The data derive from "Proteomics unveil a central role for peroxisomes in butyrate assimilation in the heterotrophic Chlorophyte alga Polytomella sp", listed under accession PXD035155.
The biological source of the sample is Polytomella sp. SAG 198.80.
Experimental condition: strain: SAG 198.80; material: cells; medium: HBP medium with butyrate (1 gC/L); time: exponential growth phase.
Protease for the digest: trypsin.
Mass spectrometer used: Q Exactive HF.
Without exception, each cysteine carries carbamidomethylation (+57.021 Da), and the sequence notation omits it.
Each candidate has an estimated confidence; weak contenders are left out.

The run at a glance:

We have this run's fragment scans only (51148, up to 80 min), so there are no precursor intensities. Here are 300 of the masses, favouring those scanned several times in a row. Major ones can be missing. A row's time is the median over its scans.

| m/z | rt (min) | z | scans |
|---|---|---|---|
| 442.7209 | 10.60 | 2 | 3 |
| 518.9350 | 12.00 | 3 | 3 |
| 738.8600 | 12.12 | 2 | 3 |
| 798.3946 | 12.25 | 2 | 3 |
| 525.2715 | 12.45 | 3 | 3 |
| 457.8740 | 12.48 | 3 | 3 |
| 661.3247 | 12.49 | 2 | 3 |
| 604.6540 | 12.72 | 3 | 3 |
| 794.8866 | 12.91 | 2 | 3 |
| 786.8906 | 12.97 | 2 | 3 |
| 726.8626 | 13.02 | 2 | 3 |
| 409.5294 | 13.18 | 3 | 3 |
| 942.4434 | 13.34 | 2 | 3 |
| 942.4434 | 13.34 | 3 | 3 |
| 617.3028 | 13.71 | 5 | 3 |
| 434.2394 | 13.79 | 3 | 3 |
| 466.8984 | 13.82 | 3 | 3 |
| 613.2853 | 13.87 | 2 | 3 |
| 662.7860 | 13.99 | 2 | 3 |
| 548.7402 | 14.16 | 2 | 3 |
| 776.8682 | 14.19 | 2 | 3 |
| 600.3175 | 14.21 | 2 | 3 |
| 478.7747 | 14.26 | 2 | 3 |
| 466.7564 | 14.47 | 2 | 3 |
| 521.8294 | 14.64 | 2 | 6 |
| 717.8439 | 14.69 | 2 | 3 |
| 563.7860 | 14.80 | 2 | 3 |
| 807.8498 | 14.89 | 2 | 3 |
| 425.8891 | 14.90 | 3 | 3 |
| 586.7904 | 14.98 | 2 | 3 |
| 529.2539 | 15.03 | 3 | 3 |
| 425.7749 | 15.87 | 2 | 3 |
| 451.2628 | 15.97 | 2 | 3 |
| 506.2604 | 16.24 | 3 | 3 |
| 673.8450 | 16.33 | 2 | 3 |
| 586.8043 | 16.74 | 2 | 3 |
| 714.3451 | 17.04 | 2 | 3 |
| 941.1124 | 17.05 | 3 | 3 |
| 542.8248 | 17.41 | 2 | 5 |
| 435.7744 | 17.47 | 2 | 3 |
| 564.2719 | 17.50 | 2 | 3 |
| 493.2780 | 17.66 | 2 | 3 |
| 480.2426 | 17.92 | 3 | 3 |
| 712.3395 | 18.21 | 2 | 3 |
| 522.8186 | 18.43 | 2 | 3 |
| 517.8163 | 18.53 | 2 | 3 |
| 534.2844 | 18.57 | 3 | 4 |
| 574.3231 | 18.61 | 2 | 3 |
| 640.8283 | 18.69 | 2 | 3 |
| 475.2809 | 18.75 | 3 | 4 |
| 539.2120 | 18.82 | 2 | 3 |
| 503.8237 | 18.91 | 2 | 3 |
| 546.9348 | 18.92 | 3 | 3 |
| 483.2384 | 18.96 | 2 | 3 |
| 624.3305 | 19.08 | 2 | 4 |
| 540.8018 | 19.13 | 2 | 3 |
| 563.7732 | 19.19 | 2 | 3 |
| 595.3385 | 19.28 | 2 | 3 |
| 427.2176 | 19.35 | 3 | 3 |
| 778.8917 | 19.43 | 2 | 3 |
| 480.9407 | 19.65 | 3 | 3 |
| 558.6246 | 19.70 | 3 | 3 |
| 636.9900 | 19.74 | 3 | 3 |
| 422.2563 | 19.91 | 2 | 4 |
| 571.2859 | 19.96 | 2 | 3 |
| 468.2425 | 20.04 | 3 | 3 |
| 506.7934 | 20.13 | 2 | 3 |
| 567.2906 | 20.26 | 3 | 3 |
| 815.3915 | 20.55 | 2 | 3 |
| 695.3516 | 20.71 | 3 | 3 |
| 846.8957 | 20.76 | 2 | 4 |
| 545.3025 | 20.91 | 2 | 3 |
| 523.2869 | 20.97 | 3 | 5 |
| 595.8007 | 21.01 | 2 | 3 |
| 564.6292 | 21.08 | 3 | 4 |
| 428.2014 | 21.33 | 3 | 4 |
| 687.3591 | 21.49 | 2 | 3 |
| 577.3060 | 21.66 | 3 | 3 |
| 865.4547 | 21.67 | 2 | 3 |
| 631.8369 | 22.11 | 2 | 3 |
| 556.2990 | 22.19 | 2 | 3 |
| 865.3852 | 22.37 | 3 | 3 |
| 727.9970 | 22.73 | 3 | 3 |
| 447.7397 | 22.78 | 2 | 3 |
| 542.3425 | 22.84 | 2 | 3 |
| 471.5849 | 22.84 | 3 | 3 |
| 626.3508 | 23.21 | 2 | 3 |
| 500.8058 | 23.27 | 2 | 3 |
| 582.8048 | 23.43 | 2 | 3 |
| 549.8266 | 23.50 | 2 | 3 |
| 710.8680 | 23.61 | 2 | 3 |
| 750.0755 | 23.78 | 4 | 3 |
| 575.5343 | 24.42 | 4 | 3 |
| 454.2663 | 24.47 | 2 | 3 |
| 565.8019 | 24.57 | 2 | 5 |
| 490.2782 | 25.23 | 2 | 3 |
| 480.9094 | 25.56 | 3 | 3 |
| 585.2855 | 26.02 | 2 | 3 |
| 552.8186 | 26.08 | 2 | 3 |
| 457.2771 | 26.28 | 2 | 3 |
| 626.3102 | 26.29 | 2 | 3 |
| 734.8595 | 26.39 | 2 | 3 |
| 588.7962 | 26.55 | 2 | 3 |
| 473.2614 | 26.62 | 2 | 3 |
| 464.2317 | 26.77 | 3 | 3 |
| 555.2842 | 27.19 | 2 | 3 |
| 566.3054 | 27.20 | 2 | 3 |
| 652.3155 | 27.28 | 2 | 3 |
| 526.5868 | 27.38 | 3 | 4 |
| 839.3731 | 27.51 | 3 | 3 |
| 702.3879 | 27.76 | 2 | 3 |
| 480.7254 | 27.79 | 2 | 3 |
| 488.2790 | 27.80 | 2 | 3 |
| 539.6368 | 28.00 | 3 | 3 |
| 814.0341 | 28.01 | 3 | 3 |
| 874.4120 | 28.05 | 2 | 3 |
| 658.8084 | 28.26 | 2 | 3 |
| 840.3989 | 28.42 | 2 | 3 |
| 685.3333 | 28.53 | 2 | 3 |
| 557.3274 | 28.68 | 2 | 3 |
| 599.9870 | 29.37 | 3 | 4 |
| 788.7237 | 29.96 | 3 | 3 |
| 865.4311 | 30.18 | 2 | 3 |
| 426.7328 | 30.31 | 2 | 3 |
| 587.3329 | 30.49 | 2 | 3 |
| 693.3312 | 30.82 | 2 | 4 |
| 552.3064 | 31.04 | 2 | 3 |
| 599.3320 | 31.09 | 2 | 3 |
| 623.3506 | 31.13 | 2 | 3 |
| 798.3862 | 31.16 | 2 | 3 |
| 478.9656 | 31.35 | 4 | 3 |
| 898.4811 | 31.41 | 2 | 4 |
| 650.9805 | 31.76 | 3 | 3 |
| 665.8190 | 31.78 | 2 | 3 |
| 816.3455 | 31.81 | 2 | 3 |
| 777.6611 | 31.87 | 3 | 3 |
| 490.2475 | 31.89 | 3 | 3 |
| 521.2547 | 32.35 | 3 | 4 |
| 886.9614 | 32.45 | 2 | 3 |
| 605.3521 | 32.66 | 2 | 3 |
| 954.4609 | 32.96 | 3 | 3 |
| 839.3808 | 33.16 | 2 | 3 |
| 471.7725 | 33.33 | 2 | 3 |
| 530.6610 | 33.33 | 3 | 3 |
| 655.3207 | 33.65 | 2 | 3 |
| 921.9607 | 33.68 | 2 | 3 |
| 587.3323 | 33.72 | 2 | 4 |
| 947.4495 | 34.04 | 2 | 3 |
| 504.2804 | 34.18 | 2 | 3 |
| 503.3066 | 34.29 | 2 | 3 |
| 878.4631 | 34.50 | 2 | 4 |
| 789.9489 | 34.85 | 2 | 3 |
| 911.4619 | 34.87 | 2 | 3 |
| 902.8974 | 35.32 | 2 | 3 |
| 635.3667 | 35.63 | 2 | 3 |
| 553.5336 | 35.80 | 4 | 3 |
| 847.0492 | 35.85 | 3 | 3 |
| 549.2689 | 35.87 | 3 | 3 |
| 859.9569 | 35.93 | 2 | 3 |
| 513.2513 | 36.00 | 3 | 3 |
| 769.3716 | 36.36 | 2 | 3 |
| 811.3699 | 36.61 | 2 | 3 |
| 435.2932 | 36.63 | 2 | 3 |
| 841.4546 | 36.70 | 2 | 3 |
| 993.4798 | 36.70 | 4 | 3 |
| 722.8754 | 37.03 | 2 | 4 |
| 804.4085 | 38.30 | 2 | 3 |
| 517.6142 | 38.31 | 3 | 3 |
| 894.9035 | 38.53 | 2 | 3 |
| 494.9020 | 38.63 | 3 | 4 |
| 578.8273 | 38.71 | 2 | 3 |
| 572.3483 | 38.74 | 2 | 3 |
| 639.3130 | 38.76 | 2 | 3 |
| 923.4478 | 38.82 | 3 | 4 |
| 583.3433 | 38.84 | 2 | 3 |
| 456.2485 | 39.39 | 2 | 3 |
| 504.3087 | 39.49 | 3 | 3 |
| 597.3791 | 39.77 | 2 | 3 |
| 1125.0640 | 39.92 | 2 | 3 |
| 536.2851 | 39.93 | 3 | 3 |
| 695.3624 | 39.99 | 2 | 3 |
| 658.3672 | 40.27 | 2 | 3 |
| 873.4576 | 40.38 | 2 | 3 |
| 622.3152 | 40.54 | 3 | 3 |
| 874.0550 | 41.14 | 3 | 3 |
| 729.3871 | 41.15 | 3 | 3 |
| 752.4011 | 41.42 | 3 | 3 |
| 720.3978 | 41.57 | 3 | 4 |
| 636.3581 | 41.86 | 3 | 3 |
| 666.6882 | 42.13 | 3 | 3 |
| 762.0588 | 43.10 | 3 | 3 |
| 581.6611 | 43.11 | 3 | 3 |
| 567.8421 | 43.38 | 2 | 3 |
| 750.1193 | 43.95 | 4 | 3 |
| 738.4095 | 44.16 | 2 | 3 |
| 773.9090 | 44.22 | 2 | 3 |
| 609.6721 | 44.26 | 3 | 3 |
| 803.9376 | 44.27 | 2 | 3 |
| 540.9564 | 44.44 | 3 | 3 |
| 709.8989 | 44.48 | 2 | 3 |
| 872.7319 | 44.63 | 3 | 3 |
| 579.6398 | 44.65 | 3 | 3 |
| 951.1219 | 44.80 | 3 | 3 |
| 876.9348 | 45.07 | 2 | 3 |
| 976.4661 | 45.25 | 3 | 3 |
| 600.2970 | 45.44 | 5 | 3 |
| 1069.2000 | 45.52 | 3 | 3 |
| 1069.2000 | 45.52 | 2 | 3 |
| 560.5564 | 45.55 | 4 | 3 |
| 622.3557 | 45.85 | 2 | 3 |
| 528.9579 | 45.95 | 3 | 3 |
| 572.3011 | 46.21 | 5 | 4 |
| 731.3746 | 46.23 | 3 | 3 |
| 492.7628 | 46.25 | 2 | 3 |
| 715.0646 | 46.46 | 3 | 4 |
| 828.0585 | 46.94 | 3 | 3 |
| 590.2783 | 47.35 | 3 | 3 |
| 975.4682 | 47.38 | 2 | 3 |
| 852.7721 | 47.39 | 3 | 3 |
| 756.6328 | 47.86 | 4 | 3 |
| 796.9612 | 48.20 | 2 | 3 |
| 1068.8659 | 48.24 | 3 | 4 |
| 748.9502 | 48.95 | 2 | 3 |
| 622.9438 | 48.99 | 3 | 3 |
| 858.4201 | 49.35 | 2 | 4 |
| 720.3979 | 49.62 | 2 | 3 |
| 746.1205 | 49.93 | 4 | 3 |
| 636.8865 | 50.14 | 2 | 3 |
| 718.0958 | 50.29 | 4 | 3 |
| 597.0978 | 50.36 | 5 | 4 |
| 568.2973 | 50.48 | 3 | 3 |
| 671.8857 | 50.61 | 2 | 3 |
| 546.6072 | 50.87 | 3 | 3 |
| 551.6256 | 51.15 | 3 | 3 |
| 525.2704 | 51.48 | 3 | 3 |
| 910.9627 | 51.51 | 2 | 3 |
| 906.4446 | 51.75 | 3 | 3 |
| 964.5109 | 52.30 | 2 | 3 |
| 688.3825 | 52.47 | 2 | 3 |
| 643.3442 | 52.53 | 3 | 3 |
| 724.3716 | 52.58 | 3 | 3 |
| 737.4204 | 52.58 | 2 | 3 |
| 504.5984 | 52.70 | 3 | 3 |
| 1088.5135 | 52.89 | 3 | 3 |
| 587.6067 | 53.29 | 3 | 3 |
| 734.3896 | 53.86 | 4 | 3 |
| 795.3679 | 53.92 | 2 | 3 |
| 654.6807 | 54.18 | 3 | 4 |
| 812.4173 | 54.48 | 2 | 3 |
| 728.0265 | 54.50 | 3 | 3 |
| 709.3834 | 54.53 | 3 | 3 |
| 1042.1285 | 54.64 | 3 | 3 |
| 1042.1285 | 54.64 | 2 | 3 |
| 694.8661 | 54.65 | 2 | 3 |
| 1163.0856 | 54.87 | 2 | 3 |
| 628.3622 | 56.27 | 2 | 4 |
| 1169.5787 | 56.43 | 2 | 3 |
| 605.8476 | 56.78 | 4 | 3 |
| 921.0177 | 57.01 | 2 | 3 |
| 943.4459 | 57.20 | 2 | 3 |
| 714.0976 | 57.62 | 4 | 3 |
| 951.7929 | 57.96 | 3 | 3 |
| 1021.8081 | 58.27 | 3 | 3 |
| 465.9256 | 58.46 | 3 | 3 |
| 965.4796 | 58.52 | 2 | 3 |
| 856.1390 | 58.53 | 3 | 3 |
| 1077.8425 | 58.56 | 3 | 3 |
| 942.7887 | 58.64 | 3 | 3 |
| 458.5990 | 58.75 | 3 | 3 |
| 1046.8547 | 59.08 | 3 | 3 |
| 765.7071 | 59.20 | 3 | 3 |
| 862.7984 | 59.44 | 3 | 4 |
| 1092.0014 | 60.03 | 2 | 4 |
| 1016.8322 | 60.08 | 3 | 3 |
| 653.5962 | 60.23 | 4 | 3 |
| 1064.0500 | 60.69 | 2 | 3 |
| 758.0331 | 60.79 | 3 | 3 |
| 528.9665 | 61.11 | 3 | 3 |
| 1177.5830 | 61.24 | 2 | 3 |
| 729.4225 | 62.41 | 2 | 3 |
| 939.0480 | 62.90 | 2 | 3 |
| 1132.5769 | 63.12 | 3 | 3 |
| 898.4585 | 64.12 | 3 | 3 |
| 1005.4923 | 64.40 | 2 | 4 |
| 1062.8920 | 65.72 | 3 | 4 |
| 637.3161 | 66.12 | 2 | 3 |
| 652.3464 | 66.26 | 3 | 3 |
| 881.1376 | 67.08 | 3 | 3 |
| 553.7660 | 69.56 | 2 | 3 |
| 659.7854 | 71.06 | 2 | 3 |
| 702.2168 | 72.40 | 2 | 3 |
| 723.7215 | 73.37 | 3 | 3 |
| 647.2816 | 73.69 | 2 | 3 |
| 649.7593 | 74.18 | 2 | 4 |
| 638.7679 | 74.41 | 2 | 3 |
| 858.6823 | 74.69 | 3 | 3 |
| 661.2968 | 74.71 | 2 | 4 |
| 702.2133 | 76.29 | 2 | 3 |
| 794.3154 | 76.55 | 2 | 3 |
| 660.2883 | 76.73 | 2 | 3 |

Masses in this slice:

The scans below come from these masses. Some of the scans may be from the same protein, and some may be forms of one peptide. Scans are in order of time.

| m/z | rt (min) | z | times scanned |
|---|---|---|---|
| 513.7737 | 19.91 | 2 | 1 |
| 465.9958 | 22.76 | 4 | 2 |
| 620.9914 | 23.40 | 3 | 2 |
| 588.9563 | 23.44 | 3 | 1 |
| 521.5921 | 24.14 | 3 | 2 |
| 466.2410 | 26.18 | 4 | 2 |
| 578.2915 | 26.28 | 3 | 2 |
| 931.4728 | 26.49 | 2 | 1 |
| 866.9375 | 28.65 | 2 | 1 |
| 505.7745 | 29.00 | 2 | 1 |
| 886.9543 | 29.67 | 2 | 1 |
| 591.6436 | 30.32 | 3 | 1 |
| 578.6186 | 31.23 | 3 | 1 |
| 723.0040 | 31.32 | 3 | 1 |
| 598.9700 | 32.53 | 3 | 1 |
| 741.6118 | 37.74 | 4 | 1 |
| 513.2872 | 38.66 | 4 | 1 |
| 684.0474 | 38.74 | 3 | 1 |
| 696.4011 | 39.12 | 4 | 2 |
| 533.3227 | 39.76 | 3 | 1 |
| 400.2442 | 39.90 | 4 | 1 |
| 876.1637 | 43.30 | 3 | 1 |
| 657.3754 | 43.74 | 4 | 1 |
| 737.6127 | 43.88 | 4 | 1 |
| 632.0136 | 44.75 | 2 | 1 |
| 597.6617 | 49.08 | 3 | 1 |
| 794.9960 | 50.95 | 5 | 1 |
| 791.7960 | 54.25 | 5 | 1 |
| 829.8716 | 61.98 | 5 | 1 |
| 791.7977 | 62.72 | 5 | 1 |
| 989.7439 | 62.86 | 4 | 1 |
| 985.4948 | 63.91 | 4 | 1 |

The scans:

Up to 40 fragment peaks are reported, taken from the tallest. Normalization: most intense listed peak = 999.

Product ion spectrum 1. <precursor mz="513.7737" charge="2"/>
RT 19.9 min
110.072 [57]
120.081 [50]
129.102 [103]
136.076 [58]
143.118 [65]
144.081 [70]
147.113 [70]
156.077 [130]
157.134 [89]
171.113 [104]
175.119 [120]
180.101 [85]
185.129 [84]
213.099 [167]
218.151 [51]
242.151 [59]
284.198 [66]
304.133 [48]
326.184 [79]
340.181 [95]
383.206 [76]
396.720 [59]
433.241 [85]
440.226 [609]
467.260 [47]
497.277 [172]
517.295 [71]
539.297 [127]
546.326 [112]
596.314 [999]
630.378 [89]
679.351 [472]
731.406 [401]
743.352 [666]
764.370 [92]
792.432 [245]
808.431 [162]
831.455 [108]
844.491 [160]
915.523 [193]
Proposed sequence: VAIM[Oxidation]GVGGLGH, 99%
Annotation:
ion	m/z
y7	596.314
y8	743.352
y5	440.226
y8-CH4SO	679.351
y2	213.099
y1	156.077
y6	539.297
b2	171.113
int. AI-CO	157.134
int. AI	185.129
y3	326.184
y4	383.206
b3	284.198
a2	143.118
imm H	110.072
int. M[Oxidation]GV	304.133

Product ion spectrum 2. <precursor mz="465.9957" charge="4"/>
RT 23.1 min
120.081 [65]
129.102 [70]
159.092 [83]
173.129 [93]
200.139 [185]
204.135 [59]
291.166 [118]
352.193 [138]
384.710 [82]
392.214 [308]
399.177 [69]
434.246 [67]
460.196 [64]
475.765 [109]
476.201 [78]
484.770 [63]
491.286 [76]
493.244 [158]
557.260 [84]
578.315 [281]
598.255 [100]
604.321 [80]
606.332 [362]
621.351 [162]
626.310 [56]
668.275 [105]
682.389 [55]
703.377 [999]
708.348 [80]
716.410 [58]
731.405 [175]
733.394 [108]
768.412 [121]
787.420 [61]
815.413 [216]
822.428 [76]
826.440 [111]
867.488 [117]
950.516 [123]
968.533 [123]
Proposed sequence: KLGANHFVTWESVTSGK, 99%
Annotation:
ion	m/z
y4	392.214
y6	578.315
b6	621.351
b9	968.533
b9-H2O	950.516
b7	768.412
y3	291.166
b8	867.488
b9-H2O²⁺	475.765
imm W	159.092
b7²⁺	384.710
b6-NH3	604.321
y5	491.286
y1-H2O	129.102
int. NHF	399.177
b8²⁺	434.246
imm F	120.081
b9²⁺	484.770
y2	204.135

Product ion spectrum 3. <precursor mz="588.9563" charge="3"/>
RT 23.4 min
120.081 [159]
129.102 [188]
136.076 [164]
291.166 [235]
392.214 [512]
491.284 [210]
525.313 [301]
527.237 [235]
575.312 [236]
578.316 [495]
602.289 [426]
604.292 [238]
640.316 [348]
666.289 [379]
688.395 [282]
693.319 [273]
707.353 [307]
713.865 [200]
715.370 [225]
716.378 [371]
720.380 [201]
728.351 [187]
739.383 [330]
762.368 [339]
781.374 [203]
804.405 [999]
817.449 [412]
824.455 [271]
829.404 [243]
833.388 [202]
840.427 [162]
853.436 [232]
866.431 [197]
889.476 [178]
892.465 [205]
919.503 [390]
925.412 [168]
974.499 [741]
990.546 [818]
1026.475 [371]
Against scan 2, this peptide measures about 96.11 Da lighter. The peaks in common include scan 2's y3, y4, y5 and y6.
Proposed sequence: LGANHFVTW[Dioxidation]ESVTSGK, 90%
Annotation:
ion	m/z
y4	392.214
y6	578.316
y9	1026.475
b6	640.316
y13²⁺	762.368
b7	739.383
y7	707.353
y3	291.166
y5	491.284
b14²⁺	781.374
y1-H2O	129.102
y8	925.412
b8	840.427
imm F	120.081

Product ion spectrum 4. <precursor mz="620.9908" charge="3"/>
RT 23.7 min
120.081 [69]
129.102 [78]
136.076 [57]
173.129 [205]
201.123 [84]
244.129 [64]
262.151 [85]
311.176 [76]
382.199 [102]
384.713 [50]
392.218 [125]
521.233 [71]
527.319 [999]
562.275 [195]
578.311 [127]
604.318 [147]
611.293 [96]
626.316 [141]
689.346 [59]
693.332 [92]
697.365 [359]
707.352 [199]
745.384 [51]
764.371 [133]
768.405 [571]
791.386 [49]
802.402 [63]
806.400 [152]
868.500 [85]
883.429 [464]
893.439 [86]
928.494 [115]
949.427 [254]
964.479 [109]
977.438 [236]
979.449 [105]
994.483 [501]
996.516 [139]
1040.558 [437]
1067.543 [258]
The same neutral mass as scan 2, at another charge. The peaks in common include that scan's b7, b7²⁺, y4 and y6.
Proposed sequence: KLGANHFVTWESVTSGK, 99%
Annotation:
ion	m/z
b7	768.405
y9	994.483
y7	707.352
b6-NH3	604.318
y6	578.311
y4	392.218
y8	893.439
y1-H2O	129.102
b6²⁺	311.176
imm F	120.081
y12²⁺	689.346
b7²⁺	384.713

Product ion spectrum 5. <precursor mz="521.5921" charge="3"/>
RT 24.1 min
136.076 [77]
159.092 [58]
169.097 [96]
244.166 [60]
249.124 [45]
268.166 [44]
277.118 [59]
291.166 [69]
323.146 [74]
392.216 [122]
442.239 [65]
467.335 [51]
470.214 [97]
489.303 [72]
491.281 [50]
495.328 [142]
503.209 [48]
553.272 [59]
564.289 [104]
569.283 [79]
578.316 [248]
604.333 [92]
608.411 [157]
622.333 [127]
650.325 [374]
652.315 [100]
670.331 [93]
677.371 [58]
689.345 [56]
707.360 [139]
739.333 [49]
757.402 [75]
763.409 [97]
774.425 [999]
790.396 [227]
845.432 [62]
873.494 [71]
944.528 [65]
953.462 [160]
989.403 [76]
Against scan 4, the neutral mass is about 298.20 Da lighter. Recurring here: scan 4's y4, y6, y7 and y12²⁺. Moved by the same mass: that scan's b7 to 470.214 (b4 here).
Proposed sequence: ANHFVTWESVTSGK, 99%
Annotation:
ion	m/z
y6	578.316
y7	707.360
y4	392.216
b6-H2O	652.315
b4	470.214
b6	670.331
b5	569.283
b3	323.146
y3	291.166
imm W	159.092
y12²⁺	689.345
y5	491.281

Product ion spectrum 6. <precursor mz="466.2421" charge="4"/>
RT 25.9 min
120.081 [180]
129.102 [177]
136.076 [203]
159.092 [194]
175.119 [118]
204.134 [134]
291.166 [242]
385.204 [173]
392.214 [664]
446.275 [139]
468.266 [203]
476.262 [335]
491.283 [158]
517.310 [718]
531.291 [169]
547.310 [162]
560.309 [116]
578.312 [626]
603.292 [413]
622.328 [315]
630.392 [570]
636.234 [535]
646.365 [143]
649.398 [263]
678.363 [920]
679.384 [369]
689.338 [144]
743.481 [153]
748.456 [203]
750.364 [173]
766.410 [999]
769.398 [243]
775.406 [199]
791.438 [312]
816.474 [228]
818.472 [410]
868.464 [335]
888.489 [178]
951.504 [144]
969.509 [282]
Compared with scan 2, this peptide measures about 0.99 Da heavier. Shared peaks include that scan's y2, y3, y4, y5 and y6. Moved by the same mass, divided by the ion's charge: scan 2's b6 to 622.328, b7 to 769.398, b7²⁺ to 385.204, b8 to 868.464, b9 to 969.509.
Proposed sequence: KLGAN[Deamidated]HFVTWESVTSGK, 85%
Annotation:
ion	m/z
y4	392.214
y6	578.312
b9-H2O²⁺	476.262
b8	868.464
b6	622.328
b9	969.509
b7	769.398
y3	291.166
imm W	159.092
imm F	120.081
y1-H2O	129.102
b7²⁺	385.204
y5	491.283
y12²⁺	689.338
b9-H2O	951.504
y2	204.134
y6-H2O	560.309

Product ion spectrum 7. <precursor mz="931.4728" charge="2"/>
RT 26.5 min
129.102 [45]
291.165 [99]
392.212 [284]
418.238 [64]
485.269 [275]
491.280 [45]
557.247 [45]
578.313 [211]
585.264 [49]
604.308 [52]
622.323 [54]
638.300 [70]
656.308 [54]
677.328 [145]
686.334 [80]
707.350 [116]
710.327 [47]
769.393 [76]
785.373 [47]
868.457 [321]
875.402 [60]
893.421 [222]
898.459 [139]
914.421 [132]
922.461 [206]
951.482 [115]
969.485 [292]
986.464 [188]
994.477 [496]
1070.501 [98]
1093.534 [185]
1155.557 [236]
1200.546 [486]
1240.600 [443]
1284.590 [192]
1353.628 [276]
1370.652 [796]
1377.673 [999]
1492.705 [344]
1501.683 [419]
The same neutral mass as scan 6, in a different charge state. Recurring here: scan 6's b6, b7, b8, y3, y4, y5 and y6.
Proposed sequence: KLGAN[Deamidated]HFVTWESVTSGK, 98%
Annotation:
ion	m/z
y12	1377.673
y9	994.477
y11	1240.600
y13	1492.705
b8	868.457
y4	392.212
b12-H2O	1353.628
b5	485.269
y8	893.421
y6	578.313
prec-H2O²⁺	922.461
y10	1093.534
b12-H2O²⁺	677.328
y7	707.350
b9-H2O	951.482
y3	291.165
b12²⁺	686.334
b7	769.393
b6	622.323
b6-H2O	604.308
y5	491.280
y1-H2O	129.102

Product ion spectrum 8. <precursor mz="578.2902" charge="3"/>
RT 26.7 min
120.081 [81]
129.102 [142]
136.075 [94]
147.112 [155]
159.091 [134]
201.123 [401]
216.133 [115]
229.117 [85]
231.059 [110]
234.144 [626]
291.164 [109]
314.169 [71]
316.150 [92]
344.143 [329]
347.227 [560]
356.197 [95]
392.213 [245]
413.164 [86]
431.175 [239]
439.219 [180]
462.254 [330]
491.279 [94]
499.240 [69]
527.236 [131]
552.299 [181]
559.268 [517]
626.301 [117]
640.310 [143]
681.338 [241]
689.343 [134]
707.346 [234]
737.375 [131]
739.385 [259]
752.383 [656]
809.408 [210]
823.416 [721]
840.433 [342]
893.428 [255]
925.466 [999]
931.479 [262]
Against scan 3, the neutral mass is about 32.00 Da lighter. Shared peaks include scan 3's b6, b7, b8, y3, y4, y5 and y7. Moved by the same mass: that scan's y8 to 893.428.
Proposed sequence: LGANHFVTWESVTSGK, 99%
Annotation:
ion	m/z
b8-NH3	823.416
b8	840.433
b7	739.385
y8	893.428
y4	392.213
y7	707.346
y1	147.112
b6	640.310
y1-H2O	129.102
y12²⁺	689.343
imm W	159.091
y3	291.164
b4	356.197
y5	491.279
int. ESV	316.150
imm F	120.081

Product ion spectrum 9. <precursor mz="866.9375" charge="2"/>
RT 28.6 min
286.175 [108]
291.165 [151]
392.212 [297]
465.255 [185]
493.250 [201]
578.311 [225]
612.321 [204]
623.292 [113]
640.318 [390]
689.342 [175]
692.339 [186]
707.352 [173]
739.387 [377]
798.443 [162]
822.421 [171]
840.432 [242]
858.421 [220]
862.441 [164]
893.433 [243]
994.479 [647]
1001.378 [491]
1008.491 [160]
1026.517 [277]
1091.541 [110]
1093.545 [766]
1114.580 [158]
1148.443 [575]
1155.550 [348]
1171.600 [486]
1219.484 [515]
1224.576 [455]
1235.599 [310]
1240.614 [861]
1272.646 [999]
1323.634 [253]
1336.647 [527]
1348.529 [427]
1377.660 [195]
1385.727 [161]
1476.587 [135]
The same neutral mass as scan 8, at another charge, but 2 min later. The peaks in common include that scan's b6, b7, b8, y3, y4, y7, y8 and y12²⁺.
Proposed sequence: LGANHFVTWESVTSGK, 99%
Annotation:
ion	m/z
y11	1240.614
y10	1093.545
y9	994.479
b11-H2O	1224.576
b6	640.318
b7	739.387
b10	1155.550
y4	392.212
b9	1026.517
b12-H2O	1323.634
y8	893.433
b8	840.432
y6	578.311
prec-NH3²⁺	858.421
a6	612.321
b5	493.250
y12	1377.660
a5	465.255
y12²⁺	689.342
y7	707.352
b8-H2O	822.421
b9-H2O	1008.491
y3	291.165
b6-NH3	623.292

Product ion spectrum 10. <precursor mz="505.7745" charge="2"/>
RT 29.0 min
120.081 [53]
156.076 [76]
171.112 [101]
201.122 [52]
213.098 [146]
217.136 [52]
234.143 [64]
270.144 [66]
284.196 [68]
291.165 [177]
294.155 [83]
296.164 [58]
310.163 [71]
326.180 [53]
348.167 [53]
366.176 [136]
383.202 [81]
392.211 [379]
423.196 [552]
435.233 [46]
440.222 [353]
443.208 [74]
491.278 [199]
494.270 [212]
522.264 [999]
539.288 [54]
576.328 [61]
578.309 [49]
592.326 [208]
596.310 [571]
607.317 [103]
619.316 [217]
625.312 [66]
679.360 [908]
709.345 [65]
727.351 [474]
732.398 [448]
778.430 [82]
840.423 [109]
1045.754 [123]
Relative to scan 1, the neutral mass is about 16.00 Da lighter. Shared peaks include scan 1's b3, y1, y2, y3, y4, y5, y6 and y7. Shifted by that mass: that scan's y8 to 727.351.
Proposed sequence: VAIMGVGGLGH, 99%
Annotation:
ion	m/z
y7	596.310
y8	727.351
y5	440.222
y2	213.098
b2	171.112
y4	383.202
y1	156.076
b3	284.196
y6²⁺	270.144
y6	539.288
y3	326.180

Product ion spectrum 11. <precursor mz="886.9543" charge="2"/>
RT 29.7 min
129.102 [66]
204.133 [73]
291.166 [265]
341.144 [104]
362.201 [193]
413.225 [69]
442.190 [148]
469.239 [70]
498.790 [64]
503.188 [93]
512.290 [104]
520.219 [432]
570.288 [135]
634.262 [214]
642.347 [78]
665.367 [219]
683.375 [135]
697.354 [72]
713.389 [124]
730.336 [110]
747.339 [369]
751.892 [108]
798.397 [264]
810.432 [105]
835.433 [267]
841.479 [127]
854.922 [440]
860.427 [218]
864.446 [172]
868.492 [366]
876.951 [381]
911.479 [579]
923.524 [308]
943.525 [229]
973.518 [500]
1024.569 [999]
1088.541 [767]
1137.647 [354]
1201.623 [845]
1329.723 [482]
Proposed sequence: TPAGDKLDLILNCASGK, 90%
Annotation:
ion	m/z
b10	1024.569
b9	911.479
b11	1137.647
y3	291.166
b8	798.397
b7-H2O	665.367
y4	362.201
b5	442.190
b6	570.288
b7	683.375
int. PAGD	341.144
y2	204.133
b13-H2O²⁺	697.354
int. PAGDK	469.239
y1-H2O	129.102

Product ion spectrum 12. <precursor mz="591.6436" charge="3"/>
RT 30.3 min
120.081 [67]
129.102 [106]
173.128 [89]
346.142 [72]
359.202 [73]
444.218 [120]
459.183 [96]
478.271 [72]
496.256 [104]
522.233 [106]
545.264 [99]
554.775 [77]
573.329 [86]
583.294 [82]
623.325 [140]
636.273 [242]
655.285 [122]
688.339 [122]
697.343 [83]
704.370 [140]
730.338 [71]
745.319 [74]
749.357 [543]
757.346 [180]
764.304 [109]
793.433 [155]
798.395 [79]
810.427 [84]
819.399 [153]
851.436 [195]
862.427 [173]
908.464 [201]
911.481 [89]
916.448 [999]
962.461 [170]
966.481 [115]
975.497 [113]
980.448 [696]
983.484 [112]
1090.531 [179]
Proposed sequence: TPAGDKLDLILNCASGK, 90%
Annotation:
ion	m/z
y7	749.357
y6	636.273
y1-H2O	129.102
y5	522.233
b9	911.481
b8	798.395

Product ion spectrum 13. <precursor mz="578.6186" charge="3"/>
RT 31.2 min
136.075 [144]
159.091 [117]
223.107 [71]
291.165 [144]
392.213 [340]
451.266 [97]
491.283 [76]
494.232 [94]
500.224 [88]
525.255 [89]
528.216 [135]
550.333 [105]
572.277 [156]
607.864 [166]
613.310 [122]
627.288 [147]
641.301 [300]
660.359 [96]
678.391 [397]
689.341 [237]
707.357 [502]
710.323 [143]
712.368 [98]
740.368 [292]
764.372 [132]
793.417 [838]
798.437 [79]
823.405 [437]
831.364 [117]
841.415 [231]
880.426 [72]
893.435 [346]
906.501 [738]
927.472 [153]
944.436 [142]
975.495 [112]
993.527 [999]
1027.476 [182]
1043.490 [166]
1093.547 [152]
Compared with scan 9, this peptide measures about 0.97 Da heavier. Recurring here: scan 9's y3, y4, y7, y8, y10 and y12²⁺. Shifted by that mass: that scan's b5 to 494.232, b6 to 641.301, b7 to 740.368, b8 to 841.415.
Proposed sequence: LGAN[Deamidated]HFVTWESVTSGK, 90%
Annotation:
ion	m/z
y7	707.357
b8-H2O	823.405
y8	893.435
y4	392.213
b6	641.301
b7	740.368
y12²⁺	689.341
b8	841.415
y10	1093.547
y3	291.165
a6	613.310
imm W	159.091
b5	494.232
y5	491.283

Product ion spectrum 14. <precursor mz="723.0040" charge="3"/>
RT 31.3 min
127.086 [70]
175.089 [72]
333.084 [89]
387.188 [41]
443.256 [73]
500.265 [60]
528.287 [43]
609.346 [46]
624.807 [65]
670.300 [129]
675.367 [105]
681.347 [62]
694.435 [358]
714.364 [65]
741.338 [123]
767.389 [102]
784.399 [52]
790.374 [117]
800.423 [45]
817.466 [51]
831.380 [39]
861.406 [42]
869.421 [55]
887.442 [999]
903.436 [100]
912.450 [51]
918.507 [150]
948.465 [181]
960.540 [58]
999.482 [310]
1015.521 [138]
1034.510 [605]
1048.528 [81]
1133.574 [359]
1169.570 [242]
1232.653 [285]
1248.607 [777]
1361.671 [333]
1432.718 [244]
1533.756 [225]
Proposed sequence: AMGCDVTAIDVFPDKEAEAK, 90%
Annotation:
ion	m/z
y8	887.442
y11	1248.607
y9	1034.510
y10	1133.574
y12	1361.671
y13	1432.718
y14	1533.756
int. PDKEAE	670.300
y7	790.374
y6	675.367
y14²⁺	767.389
int. GCD	333.084
a2	175.089
y11²⁺	624.807
y12²⁺	681.347
y8-H2O	869.421
y7-NH3²⁺	387.188

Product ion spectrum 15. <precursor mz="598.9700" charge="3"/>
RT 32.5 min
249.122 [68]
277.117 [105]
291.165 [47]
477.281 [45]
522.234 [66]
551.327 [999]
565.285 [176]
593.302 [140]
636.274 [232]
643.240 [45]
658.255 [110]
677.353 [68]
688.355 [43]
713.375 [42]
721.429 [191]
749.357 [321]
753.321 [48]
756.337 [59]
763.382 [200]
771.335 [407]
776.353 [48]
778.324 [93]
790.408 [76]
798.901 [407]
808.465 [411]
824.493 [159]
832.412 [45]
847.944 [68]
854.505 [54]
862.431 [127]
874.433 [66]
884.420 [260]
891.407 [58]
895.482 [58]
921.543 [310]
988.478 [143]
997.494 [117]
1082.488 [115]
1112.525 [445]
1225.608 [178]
Against scan 12, the neutral mass is about 21.98 Da heavier. Recurring here: that scan's y5, y6 and y7.
Proposed sequence: TPAGDKLDLILNCASGK with a sodium ion in place of a proton (+21.982 Da) (unlocalised), 90%
Annotation:
ion	m/z
y10	1112.525
y15²⁺	798.901
y7	749.357
y6	636.274
y14²⁺	763.382
y11	1225.608
y16³⁺	565.285
prec-NH3³⁺	593.302
y8	862.431
y12²⁺	677.353
y5	522.234
y3	291.165

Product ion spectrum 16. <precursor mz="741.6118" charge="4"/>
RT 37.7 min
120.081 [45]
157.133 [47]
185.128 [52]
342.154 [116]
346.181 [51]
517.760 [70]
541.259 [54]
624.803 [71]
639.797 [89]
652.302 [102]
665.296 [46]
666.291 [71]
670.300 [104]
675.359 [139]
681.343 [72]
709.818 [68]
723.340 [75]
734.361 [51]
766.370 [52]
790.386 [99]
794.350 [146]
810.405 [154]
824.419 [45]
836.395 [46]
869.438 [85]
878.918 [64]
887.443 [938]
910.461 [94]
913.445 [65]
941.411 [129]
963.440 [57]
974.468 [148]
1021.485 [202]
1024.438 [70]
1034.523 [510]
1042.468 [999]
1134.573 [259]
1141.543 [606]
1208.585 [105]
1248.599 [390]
Against scan 14, the neutral mass is about 796.43 Da heavier. The peaks in common include that scan's y6, y7, y8, y9, y11, y11²⁺ and y12²⁺.
Proposed sequence: LAIQFAHAM[Oxidation]GCDVTAIDVFPDKEAEAK, 90%
Annotation:
ion	m/z
y8	887.443
y9	1034.523
y11	1248.599
y6	675.359
int. PDKEAE	670.300
y7	790.386
y8-H2O	869.438
y12²⁺	681.343
y11²⁺	624.803
b12²⁺	666.291
y9²⁺	517.760
int. PDKEA	541.259
b2	185.128
a2	157.133
imm F	120.081

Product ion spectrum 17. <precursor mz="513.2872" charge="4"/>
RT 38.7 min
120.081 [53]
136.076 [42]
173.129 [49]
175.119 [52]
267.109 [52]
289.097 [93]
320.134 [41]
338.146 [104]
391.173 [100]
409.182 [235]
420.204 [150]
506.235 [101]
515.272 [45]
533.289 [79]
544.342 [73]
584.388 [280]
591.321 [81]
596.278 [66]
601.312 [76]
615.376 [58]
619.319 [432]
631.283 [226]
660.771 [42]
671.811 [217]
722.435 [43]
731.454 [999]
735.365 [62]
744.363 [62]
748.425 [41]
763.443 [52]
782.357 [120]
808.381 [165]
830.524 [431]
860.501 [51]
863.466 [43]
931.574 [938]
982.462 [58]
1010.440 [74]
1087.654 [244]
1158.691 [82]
Proposed sequence: EHAAPLLCAGVTVFAPLKR, 99%
Annotation:
ion	m/z
y6	731.454
y8	931.574
b6	619.319
y7	830.524
y5	584.388
y10	1087.654
b4	409.182
b3	338.146
b5	506.235
b4-H2O	391.173
int. CAG	289.097
y11	1158.691
a6	591.321
b6-H2O	601.312
imm F	120.081
y1	175.119
b2	267.109
b3-H2O	320.134

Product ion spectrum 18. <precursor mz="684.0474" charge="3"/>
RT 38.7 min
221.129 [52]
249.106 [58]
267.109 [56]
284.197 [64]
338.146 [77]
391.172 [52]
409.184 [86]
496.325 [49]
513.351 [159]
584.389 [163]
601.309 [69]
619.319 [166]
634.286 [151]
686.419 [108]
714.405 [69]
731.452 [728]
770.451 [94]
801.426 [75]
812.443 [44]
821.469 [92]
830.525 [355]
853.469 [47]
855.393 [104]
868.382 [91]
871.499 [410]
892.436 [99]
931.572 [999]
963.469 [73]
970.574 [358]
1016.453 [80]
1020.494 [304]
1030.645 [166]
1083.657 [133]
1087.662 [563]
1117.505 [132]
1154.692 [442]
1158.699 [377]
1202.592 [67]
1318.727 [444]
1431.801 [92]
Same neutral mass as scan 17, at another charge and at about the same time. The peaks in common include scan 17's b4, b6, y5, y6, y7, y8, y10 and y11.
Proposed sequence: EHAAPLLCAGVTVFAPLKR, 99%
Annotation:
ion	m/z
y8	931.572
y6	731.452
y10	1087.662
y12	1318.727
y11	1158.699
y7	830.525
b10	1020.494
b6	619.319
y9	1030.645
y5	584.389
y4	513.351
b8	892.436
y13	1431.801
b4	409.184
b3	338.146
b9	963.469
b6-H2O	601.309
b12-H2O	1202.592
b2	267.109
b4-H2O	391.172
y4-NH3	496.325

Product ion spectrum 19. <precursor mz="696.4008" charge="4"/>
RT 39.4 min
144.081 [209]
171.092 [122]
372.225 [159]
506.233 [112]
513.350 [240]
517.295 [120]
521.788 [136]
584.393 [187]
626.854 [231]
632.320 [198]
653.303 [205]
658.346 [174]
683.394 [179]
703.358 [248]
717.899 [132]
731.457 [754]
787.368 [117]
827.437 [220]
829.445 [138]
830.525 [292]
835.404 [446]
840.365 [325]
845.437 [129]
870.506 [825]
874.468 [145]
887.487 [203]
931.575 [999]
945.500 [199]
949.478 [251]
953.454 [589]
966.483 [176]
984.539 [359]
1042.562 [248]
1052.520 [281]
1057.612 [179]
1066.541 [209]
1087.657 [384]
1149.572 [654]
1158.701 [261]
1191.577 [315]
Relative to scan 18, this peptide measures about 732.45 Da heavier. Recurring here: that scan's y4, y5, y6, y7, y8, y10 and y11.
Proposed sequence: VPPTLKPEHAAPLLCAGVTVFAPLKR, 90%
Annotation:
ion	m/z
y8	931.575
y6	731.457
y10	1087.657
y7	830.525
y11	1158.701
y4	513.350
y5	584.393
int. PEHAA	506.233

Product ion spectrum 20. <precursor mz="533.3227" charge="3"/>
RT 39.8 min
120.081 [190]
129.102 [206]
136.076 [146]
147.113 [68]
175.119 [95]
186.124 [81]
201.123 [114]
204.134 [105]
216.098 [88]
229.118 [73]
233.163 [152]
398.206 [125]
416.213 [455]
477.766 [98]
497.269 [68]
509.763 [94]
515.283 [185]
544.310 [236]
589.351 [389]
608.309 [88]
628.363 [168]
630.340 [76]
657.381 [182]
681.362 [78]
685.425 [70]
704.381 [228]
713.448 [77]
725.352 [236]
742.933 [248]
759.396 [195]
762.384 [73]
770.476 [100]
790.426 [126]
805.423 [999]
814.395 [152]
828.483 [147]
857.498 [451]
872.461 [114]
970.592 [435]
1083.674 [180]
Proposed sequence: IDTGKLLSLLKPDGK, 99%
Annotation:
ion	m/z
y4	416.213
y8	857.498
y9	970.592
y14²⁺	742.933
y5	544.310
y1-H2O	129.102
b5	515.283
y10	1083.674
b6	628.363
b8	828.483
y4-H2O	398.206
a2	201.123
y2	204.134
y7	770.476
y2-H2O	186.124
b2	229.118
y13²⁺	685.425
y1	147.113
b5-H2O	497.269

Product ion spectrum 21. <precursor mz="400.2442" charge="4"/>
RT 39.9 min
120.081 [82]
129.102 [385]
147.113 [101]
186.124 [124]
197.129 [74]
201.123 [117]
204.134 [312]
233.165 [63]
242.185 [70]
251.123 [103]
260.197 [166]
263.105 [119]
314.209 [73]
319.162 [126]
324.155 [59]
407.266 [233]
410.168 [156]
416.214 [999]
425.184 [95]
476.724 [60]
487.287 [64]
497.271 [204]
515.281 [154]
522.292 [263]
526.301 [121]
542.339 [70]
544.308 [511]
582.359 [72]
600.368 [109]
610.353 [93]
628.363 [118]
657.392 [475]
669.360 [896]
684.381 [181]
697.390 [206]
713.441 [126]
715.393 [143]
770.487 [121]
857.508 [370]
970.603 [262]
Same neutral mass as scan 20, in a different charge state and at about the same time. Recurring here: scan 20's b5, b6, y1, y2, y4, y5 and y8.
Proposed sequence: IDTGKLLSLLKPDGK, 99%
Annotation:
ion	m/z
y4	416.214
y5	544.308
y6	657.392
y1-H2O	129.102
y8	857.508
y2	204.134
b5-H2O	497.271
b5	515.281
y3	319.162
y2-H2O	186.124
y5-H2O	526.301
b6	628.363
a2	201.123
a6	600.368
y1	147.113
b6-H2O	610.353
int. LLS	314.209
int. KL	242.185
y10²⁺	542.339
a5	487.287

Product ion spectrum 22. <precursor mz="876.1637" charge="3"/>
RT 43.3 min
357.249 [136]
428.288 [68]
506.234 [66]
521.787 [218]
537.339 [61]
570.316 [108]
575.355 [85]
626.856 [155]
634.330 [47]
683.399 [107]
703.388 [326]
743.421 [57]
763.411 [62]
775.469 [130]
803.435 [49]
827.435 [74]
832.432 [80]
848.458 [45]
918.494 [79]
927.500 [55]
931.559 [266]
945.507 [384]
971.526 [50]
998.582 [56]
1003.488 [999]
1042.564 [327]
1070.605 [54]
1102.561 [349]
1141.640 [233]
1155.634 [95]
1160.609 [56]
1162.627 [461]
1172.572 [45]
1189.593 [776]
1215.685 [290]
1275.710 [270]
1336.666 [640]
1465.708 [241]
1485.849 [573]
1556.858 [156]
Against scan 19, this peptide measures about 156.10 Da lighter. Moved by the same mass: that scan's y4 to 357.249 (y3 here), y5 to 428.288 (y4 here), y6 to 575.355 (y5 here), y8 to 775.469 (y7 here), y10 to 931.559 (y9 here).
Proposed sequence: VPPTLKPEHAAPLLCAGVTVFAPLK, 90%
Annotation:
ion	m/z
y14	1485.849
y11	1162.627
y23²⁺	1215.685
y12	1275.710
y9	931.559
b11	1141.640
y15	1556.858
y3	357.249
y7	775.469
y5	575.355
y4	428.288
int. PEHAA	506.234
int. PPTLK	537.339
y14²⁺	743.421
b10	1070.605
b16²⁺	848.458

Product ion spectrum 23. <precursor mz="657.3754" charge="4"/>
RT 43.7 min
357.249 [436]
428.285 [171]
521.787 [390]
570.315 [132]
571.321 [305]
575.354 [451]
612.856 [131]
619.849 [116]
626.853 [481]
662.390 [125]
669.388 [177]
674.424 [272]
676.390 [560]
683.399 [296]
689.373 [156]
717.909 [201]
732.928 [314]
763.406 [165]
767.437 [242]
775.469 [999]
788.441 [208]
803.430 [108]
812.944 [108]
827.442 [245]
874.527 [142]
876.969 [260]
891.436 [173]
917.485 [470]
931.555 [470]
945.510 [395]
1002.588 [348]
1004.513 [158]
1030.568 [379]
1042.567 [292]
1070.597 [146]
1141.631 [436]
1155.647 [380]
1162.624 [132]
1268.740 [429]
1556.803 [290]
Same neutral mass as scan 22, in a different charge state and at about the same time. The peaks in common include that scan's b10, b11, y3, y4, y5, y7, y9 and y11.
Proposed sequence: VPPTLKPEHAAPLLCAGVTVFAPLK, 99%
Annotation:
ion	m/z
y7	775.469
b13²⁺	676.390
y9	931.555
y5	575.354
y3	357.249
b11	1141.631
y10	1002.588
b14²⁺	732.928
b11²⁺	571.321
y6	674.424
b17²⁺	876.969
y4	428.285
b10	1070.597
y8	874.527
y11	1162.624
b12²⁺	619.849
b15²⁺	812.944

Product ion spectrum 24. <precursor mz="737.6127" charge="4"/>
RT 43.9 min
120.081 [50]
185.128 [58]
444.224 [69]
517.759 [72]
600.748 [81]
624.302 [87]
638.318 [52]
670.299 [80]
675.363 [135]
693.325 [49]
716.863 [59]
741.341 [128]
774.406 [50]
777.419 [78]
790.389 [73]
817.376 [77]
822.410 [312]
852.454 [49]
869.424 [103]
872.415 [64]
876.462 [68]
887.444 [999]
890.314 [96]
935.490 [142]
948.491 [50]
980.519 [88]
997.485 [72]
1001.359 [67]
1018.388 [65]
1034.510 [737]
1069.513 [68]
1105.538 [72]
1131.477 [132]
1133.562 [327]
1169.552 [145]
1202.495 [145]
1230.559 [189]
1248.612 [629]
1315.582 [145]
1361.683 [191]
Compared with scan 16, the neutral mass is about 16.00 Da lighter. Shared peaks include scan 16's b2, y6, y7, y8, y9, y9²⁺ and y11.
Proposed sequence: LAIQFAHAMGCDVTAIDVFPDKEAEAK, 90%
Annotation:
ion	m/z
y8	887.444
y9	1034.510
y11	1248.612
y10	1133.562
y12	1361.683
b12	1315.582
y6	675.363
y8-H2O	869.424
int. PDKEAE	670.299
y7	790.389
y9²⁺	517.759
y8²⁺	444.224
y13²⁺	716.863
b2	185.128
imm F	120.081
b8	852.454

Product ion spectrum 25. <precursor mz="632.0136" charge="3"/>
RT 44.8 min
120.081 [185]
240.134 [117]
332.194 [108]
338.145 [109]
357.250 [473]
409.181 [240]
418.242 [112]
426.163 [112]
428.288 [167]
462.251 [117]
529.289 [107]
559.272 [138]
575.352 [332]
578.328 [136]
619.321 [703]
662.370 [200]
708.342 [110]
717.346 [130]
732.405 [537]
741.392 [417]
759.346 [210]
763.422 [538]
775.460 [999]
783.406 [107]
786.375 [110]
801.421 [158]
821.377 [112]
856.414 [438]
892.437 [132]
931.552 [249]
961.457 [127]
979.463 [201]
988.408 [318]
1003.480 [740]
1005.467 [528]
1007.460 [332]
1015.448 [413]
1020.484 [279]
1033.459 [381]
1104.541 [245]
Against scan 17, the neutral mass is about 156.10 Da lighter. Recurring here: scan 17's b3, b4 and b6. Shifted by that mass: scan 17's y5 to 428.288 (y4 here), y6 to 575.352 (y5 here), y8 to 775.460 (y7 here), y10 to 931.552 (y9 here).
Proposed sequence: EHAAPLLCAGVTVFAPLK, 99%
Annotation:
ion	m/z
y7	775.460
b6	619.321
b7	732.405
y3	357.250
y5	575.352
b10	1020.484
y9	931.552
b4	409.181
imm F	120.081
y4	428.288
b8	892.437
int. AAP	240.134
b3	338.145

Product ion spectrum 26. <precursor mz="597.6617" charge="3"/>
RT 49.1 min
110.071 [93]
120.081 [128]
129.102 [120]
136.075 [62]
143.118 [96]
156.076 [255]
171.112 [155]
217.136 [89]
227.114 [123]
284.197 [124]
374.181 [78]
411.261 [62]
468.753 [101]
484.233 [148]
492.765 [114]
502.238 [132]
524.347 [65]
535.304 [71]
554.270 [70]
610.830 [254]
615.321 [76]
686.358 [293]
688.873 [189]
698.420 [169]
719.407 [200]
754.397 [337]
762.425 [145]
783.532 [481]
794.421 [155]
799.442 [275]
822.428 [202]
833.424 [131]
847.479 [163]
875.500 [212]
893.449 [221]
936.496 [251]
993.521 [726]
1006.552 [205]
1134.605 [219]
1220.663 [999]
Against scan 10, the neutral mass is about 780.43 Da heavier. Shared peaks include scan 10's b2, b3 and y1. Shifted by that mass: that scan's y2 to 993.521 (y9 here), y5 to 1220.663 (y12 here).
Proposed sequence: VAIMGVGGLGHLAIQFAH, 99%
Annotation:
ion	m/z
y12	1220.663
y9	993.521
y15²⁺	754.397
y6	686.358
y7	799.442
y1	156.076
y12²⁺	610.830
y8	936.496
y14²⁺	688.873
b2	171.112
y4-H2O	484.233
y4	502.238
imm F	120.081
b3	284.197
y2	227.114
y8²⁺	468.753
a2	143.118
imm H	110.071
y3	374.181
y5	615.321

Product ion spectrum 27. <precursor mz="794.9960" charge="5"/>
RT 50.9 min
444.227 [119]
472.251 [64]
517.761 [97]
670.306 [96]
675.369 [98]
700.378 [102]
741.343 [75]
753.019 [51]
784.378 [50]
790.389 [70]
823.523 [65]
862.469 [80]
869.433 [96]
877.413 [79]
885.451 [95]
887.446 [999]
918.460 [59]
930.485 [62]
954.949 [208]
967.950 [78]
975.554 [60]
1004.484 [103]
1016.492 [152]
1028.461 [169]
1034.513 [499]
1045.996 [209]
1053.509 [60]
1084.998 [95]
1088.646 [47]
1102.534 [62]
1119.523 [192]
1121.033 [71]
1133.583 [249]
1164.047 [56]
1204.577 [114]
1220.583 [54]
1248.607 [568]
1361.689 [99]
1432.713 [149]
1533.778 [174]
Against scan 16, the neutral mass is about 1007.53 Da heavier. The peaks in common include that scan's y6, y7, y8, y9, y9²⁺ and y11.
Proposed sequence: VAIM[Oxidation]GVGGLGHLAIQFAHAM[Oxidation]GCDVTAIDVFPDKEAEAK, 90%
Annotation:
ion	m/z
y8	887.446
y11	1248.607
y9	1034.513
y10	1133.583
y14	1533.778
y8²⁺	444.227
y12	1361.689
y6	675.369
y9²⁺	517.761
int. PDKEAE	670.306
y8-H2O	869.433
y7	790.389

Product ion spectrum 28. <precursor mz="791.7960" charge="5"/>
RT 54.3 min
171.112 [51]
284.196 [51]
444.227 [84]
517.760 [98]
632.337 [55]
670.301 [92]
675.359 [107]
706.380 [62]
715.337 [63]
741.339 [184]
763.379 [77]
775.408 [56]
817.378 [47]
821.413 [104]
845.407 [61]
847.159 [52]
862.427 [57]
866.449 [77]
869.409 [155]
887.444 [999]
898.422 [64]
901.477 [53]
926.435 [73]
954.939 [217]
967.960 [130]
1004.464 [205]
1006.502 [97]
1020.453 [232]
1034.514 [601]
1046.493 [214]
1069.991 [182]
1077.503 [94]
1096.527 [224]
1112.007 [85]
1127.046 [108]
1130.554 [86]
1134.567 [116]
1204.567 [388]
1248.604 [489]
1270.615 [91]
Proposed sequence: VAIMGVGGLGHLAIQFAHAM[Oxidation]GCDVTAIDVFPDKEAEAK, 35% or VAIM[Oxidation]GVGGLGHLAIQFAHAMGCDVTAIDVFPDKEAEAK, 25%
Annotation, assuming the first:
ion	m/z
y8	887.444
y9	1034.514
y11	1248.604
y6	675.359
y9²⁺	517.760
int. PDKEAE	670.301
y8²⁺	444.227
b3	284.196
b2	171.112

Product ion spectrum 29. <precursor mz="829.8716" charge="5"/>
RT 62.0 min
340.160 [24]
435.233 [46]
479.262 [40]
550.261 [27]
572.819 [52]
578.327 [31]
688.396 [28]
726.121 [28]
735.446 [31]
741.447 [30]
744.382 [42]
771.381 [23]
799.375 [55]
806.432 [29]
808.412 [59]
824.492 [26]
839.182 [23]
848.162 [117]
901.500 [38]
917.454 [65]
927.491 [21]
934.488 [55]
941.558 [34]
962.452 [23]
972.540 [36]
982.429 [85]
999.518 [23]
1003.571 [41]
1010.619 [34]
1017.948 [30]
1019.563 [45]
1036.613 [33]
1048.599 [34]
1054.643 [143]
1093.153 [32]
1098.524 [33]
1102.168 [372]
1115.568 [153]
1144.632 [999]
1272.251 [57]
Proposed sequence: IDTGKLLSLLKPDGKLVQIGIPGGGAVM[Oxidation]NVPLQDLVFGQK, 90%
Annotation:
ion	m/z
y10	1144.632
b21²⁺	1102.168
b10	1054.643
b26³⁺	848.162
y8-NH3	917.454
y8	934.488
y10²⁺	572.819
y13-NH3²⁺	744.382
y4	479.262
b9	941.558
b20-H2O²⁺	1036.613
b21-H2O²⁺	1093.153
y5	578.327
b7	741.447
y7	806.432
b25³⁺	824.492
int. PGGGA	340.160

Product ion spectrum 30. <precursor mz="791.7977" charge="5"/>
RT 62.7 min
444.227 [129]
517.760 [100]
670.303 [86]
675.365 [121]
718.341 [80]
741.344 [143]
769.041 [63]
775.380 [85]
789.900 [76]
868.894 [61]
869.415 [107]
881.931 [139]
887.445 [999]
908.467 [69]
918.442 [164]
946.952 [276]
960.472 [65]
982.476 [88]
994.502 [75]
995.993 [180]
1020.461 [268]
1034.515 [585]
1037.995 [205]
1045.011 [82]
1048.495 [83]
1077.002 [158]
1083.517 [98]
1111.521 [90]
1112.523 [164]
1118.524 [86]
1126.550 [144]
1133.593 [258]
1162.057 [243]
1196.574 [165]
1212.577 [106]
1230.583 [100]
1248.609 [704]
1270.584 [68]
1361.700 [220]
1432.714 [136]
Proposed sequence: VAIM[Oxidation]GVGGLGHLAIQFAHAMGCDVTAIDVFPDKEAEAK, 40% or VAIMGVGGLGHLAIQFAHAM[Oxidation]GCDVTAIDVFPDKEAEAK, 20%
Annotation, assuming the first:
ion	m/z
y8	887.445
y11	1248.609
y9	1034.515
y10	1133.593
b23²⁺	1162.057
y12	1361.700
y13	1432.714
y8²⁺	444.227
y6	675.365
y11-H2O	1230.583
y9²⁺	517.760
int. PDKEAE	670.303
y19²⁺	1048.495

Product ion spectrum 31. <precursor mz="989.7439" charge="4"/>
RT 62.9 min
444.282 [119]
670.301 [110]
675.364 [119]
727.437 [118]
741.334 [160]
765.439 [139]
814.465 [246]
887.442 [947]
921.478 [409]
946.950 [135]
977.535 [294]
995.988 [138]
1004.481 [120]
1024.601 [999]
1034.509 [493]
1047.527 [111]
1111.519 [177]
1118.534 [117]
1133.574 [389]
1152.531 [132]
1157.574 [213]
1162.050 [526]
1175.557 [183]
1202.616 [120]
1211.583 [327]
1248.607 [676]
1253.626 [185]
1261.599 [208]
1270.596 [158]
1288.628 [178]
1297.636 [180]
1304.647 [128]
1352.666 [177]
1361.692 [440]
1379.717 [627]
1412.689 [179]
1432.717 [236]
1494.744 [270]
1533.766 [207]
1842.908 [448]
Proposed sequence: VAIM[Oxidation]GVGGLGHLAIQFAHAMGCDVTAIDVFPDKEAEAK isolated at M+1, 80% or VAIMGVGGLGHLAIQFAHAM[Oxidation]GCDVTAIDVFPDKEAEAK isolated at M+1, 5%
Annotation, assuming the first:
ion	m/z
y8	887.442
y11	1248.607
b23²⁺	1162.050
y9	1034.509
y12	1361.692
b19-H2O²⁺	921.478
y10	1133.574
b24²⁺	1211.583
b9	814.465
y13	1432.717
y23²⁺	1261.599
y14	1533.766
b25-NH3²⁺	1253.626
b26²⁺	1297.636
b26-H2O²⁺	1288.628
y21²⁺	1152.531
y6	675.364
int. PDKEAE	670.301

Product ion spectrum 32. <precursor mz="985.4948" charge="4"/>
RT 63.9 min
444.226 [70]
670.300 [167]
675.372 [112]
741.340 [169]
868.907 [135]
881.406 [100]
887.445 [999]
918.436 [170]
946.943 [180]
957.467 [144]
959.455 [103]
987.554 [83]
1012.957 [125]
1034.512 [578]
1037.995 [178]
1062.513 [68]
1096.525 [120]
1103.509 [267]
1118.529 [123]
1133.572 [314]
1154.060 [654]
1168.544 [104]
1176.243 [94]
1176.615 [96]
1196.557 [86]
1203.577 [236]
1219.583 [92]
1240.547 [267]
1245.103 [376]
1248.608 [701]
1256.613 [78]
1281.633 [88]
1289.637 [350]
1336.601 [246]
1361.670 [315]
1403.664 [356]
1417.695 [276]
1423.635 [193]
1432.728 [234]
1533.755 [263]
Compared with scan 27, this peptide measures about 31.99 Da lighter. Shared peaks include that scan's y6, y8, y8²⁺, y9, y10 and y11.
Proposed sequence: VAIMGVGGLGHLAIQFAHAMGCDVTAIDVFPDKEAEAK, 90%
Annotation:
ion	m/z
y8	887.445
y11	1248.608
b23²⁺	1154.060
y9	1034.512
b25-H2O²⁺	1245.103
b26²⁺	1289.637
y10	1133.572
y13	1432.728
int. PDKEAE	670.300
y6	675.372
y8²⁺	444.226

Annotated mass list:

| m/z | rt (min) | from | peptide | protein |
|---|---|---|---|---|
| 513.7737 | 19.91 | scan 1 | VAIM[Oxidation]GVGGLGH | Enoyl reductase (ER) domain-containing protein (A0A7S0VAU5) |
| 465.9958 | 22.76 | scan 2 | KLGANHFVTWESVTSGK | Enoyl reductase (ER) domain-containing protein (A0A7S0VAU5) |
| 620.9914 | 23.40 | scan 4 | KLGANHFVTWESVTSGK | Enoyl reductase (ER) domain-containing protein (A0A7S0VAU5) |
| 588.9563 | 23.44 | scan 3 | LGANHFVTW[Dioxidation]ESVTSGK | Enoyl reductase (ER) domain-containing protein (A0A7S0VAU5) |
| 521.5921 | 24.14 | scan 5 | ANHFVTWESVTSGK | Enoyl reductase (ER) domain-containing protein (A0A7S0VAU5) |
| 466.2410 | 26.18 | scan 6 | KLGAN[Deamidated]HFVTWESVTSGK | Enoyl reductase (ER) domain-containing protein (A0A7S0VAU5) |
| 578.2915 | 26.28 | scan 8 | LGANHFVTWESVTSGK | Enoyl reductase (ER) domain-containing protein (A0A7S0VAU5) |
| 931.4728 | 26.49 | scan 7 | KLGAN[Deamidated]HFVTWESVTSGK | Enoyl reductase (ER) domain-containing protein (A0A7S0VAU5) |
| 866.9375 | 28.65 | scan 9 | LGANHFVTWESVTSGK | Enoyl reductase (ER) domain-containing protein (A0A7S0VAU5) |
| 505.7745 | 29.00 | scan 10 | VAIMGVGGLGH | Enoyl reductase (ER) domain-containing protein (A0A7S0VAU5) |
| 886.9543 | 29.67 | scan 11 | TPAGDKLDLILNCASGK | Enoyl reductase (ER) domain-containing protein (A0A7S0VAU5) |
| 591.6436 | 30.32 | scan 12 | TPAGDKLDLILNCASGK | Enoyl reductase (ER) domain-containing protein (A0A7S0VAU5) |
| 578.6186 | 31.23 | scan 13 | LGAN[Deamidated]HFVTWESVTSGK | Enoyl reductase (ER) domain-containing protein (A0A7S0VAU5) |
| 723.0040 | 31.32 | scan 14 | AMGCDVTAIDVFPDKEAEAK | Enoyl reductase (ER) domain-containing protein (A0A7S0VAU5) |
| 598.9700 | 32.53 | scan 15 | TPAGDKLDLILNCASGK with a sodium ion in place of a proton (+21.982 Da) (unlocalised) | Enoyl reductase (ER) domain-containing protein (A0A7S0VAU5) |
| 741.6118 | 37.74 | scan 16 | LAIQFAHAM[Oxidation]GCDVTAIDVFPDKEAEAK | Enoyl reductase (ER) domain-containing protein (A0A7S0VAU5) |
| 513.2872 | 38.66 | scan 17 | EHAAPLLCAGVTVFAPLKR | Enoyl reductase (ER) domain-containing protein (A0A7S0VAU5) |
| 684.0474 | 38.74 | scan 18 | EHAAPLLCAGVTVFAPLKR | Enoyl reductase (ER) domain-containing protein (A0A7S0VAU5) |
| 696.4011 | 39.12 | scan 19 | VPPTLKPEHAAPLLCAGVTVFAPLKR | Enoyl reductase (ER) domain-containing protein (A0A7S0VAU5) |
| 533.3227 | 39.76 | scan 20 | IDTGKLLSLLKPDGK | Enoyl reductase (ER) domain-containing protein (A0A7S0VAU5) |
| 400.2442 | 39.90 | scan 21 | IDTGKLLSLLKPDGK | Enoyl reductase (ER) domain-containing protein (A0A7S0VAU5) |
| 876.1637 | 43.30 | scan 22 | VPPTLKPEHAAPLLCAGVTVFAPLK | Enoyl reductase (ER) domain-containing protein (A0A7S0VAU5) |
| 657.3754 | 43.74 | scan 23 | VPPTLKPEHAAPLLCAGVTVFAPLK | Enoyl reductase (ER) domain-containing protein (A0A7S0VAU5) |
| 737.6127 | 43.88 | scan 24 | LAIQFAHAMGCDVTAIDVFPDKEAEAK | Enoyl reductase (ER) domain-containing protein (A0A7S0VAU5) |
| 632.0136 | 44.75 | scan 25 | EHAAPLLCAGVTVFAPLK | Enoyl reductase (ER) domain-containing protein (A0A7S0VAU5) |
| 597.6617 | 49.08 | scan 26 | VAIMGVGGLGHLAIQFAH | Enoyl reductase (ER) domain-containing protein (A0A7S0VAU5) |
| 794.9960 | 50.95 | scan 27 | VAIM[Oxidation]GVGGLGHLAIQFAHAM[Oxidation]GCDVTAIDVFPDKEAEAK | Enoyl reductase (ER) domain-containing protein (A0A7S0VAU5) |
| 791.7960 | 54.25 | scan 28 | VAIMGVGGLGHLAIQFAHAM[Oxidation]GCDVTAIDVFPDKEAEAK (only a guess) | Enoyl reductase (ER) domain-containing protein (A0A7S0VAU5), if the peptide is right |
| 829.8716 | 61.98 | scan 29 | IDTGKLLSLLKPDGKLVQIGIPGGGAVM[Oxidation]NVPLQDLVFGQK | Enoyl reductase (ER) domain-containing protein (A0A7S0VAU5) |
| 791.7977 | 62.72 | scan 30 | VAIM[Oxidation]GVGGLGHLAIQFAHAMGCDVTAIDVFPDKEAEAK (only a guess) | Enoyl reductase (ER) domain-containing protein (A0A7S0VAU5), if the peptide is right |
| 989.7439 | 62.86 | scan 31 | VAIM[Oxidation]GVGGLGHLAIQFAHAMGCDVTAIDVFPDKEAEAK isolated at M+1 (site uncertain) | Enoyl reductase (ER) domain-containing protein (A0A7S0VAU5) |
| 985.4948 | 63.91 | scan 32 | VAIMGVGGLGHLAIQFAHAMGCDVTAIDVFPDKEAEAK | Enoyl reductase (ER) domain-containing protein (A0A7S0VAU5) |

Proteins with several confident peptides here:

- Scans 1, 2, 3, 4, 5, 6, 7, 8, 9, 10, 11, 12, 13, 14, 15, 16, 17, 18, 19, 20, 21, 22, 23, 24, 25, 26, 27, 29, 31 and 32: 15 peptides of Enoyl reductase (ER) domain-containing protein (PPAR00522_LOCUS15430, A0A7S0VAU5, Polytomella parva). These scans cover residues 218-243 and 252-363 of its 425 residues. Scans 28 and 30 may belong here too.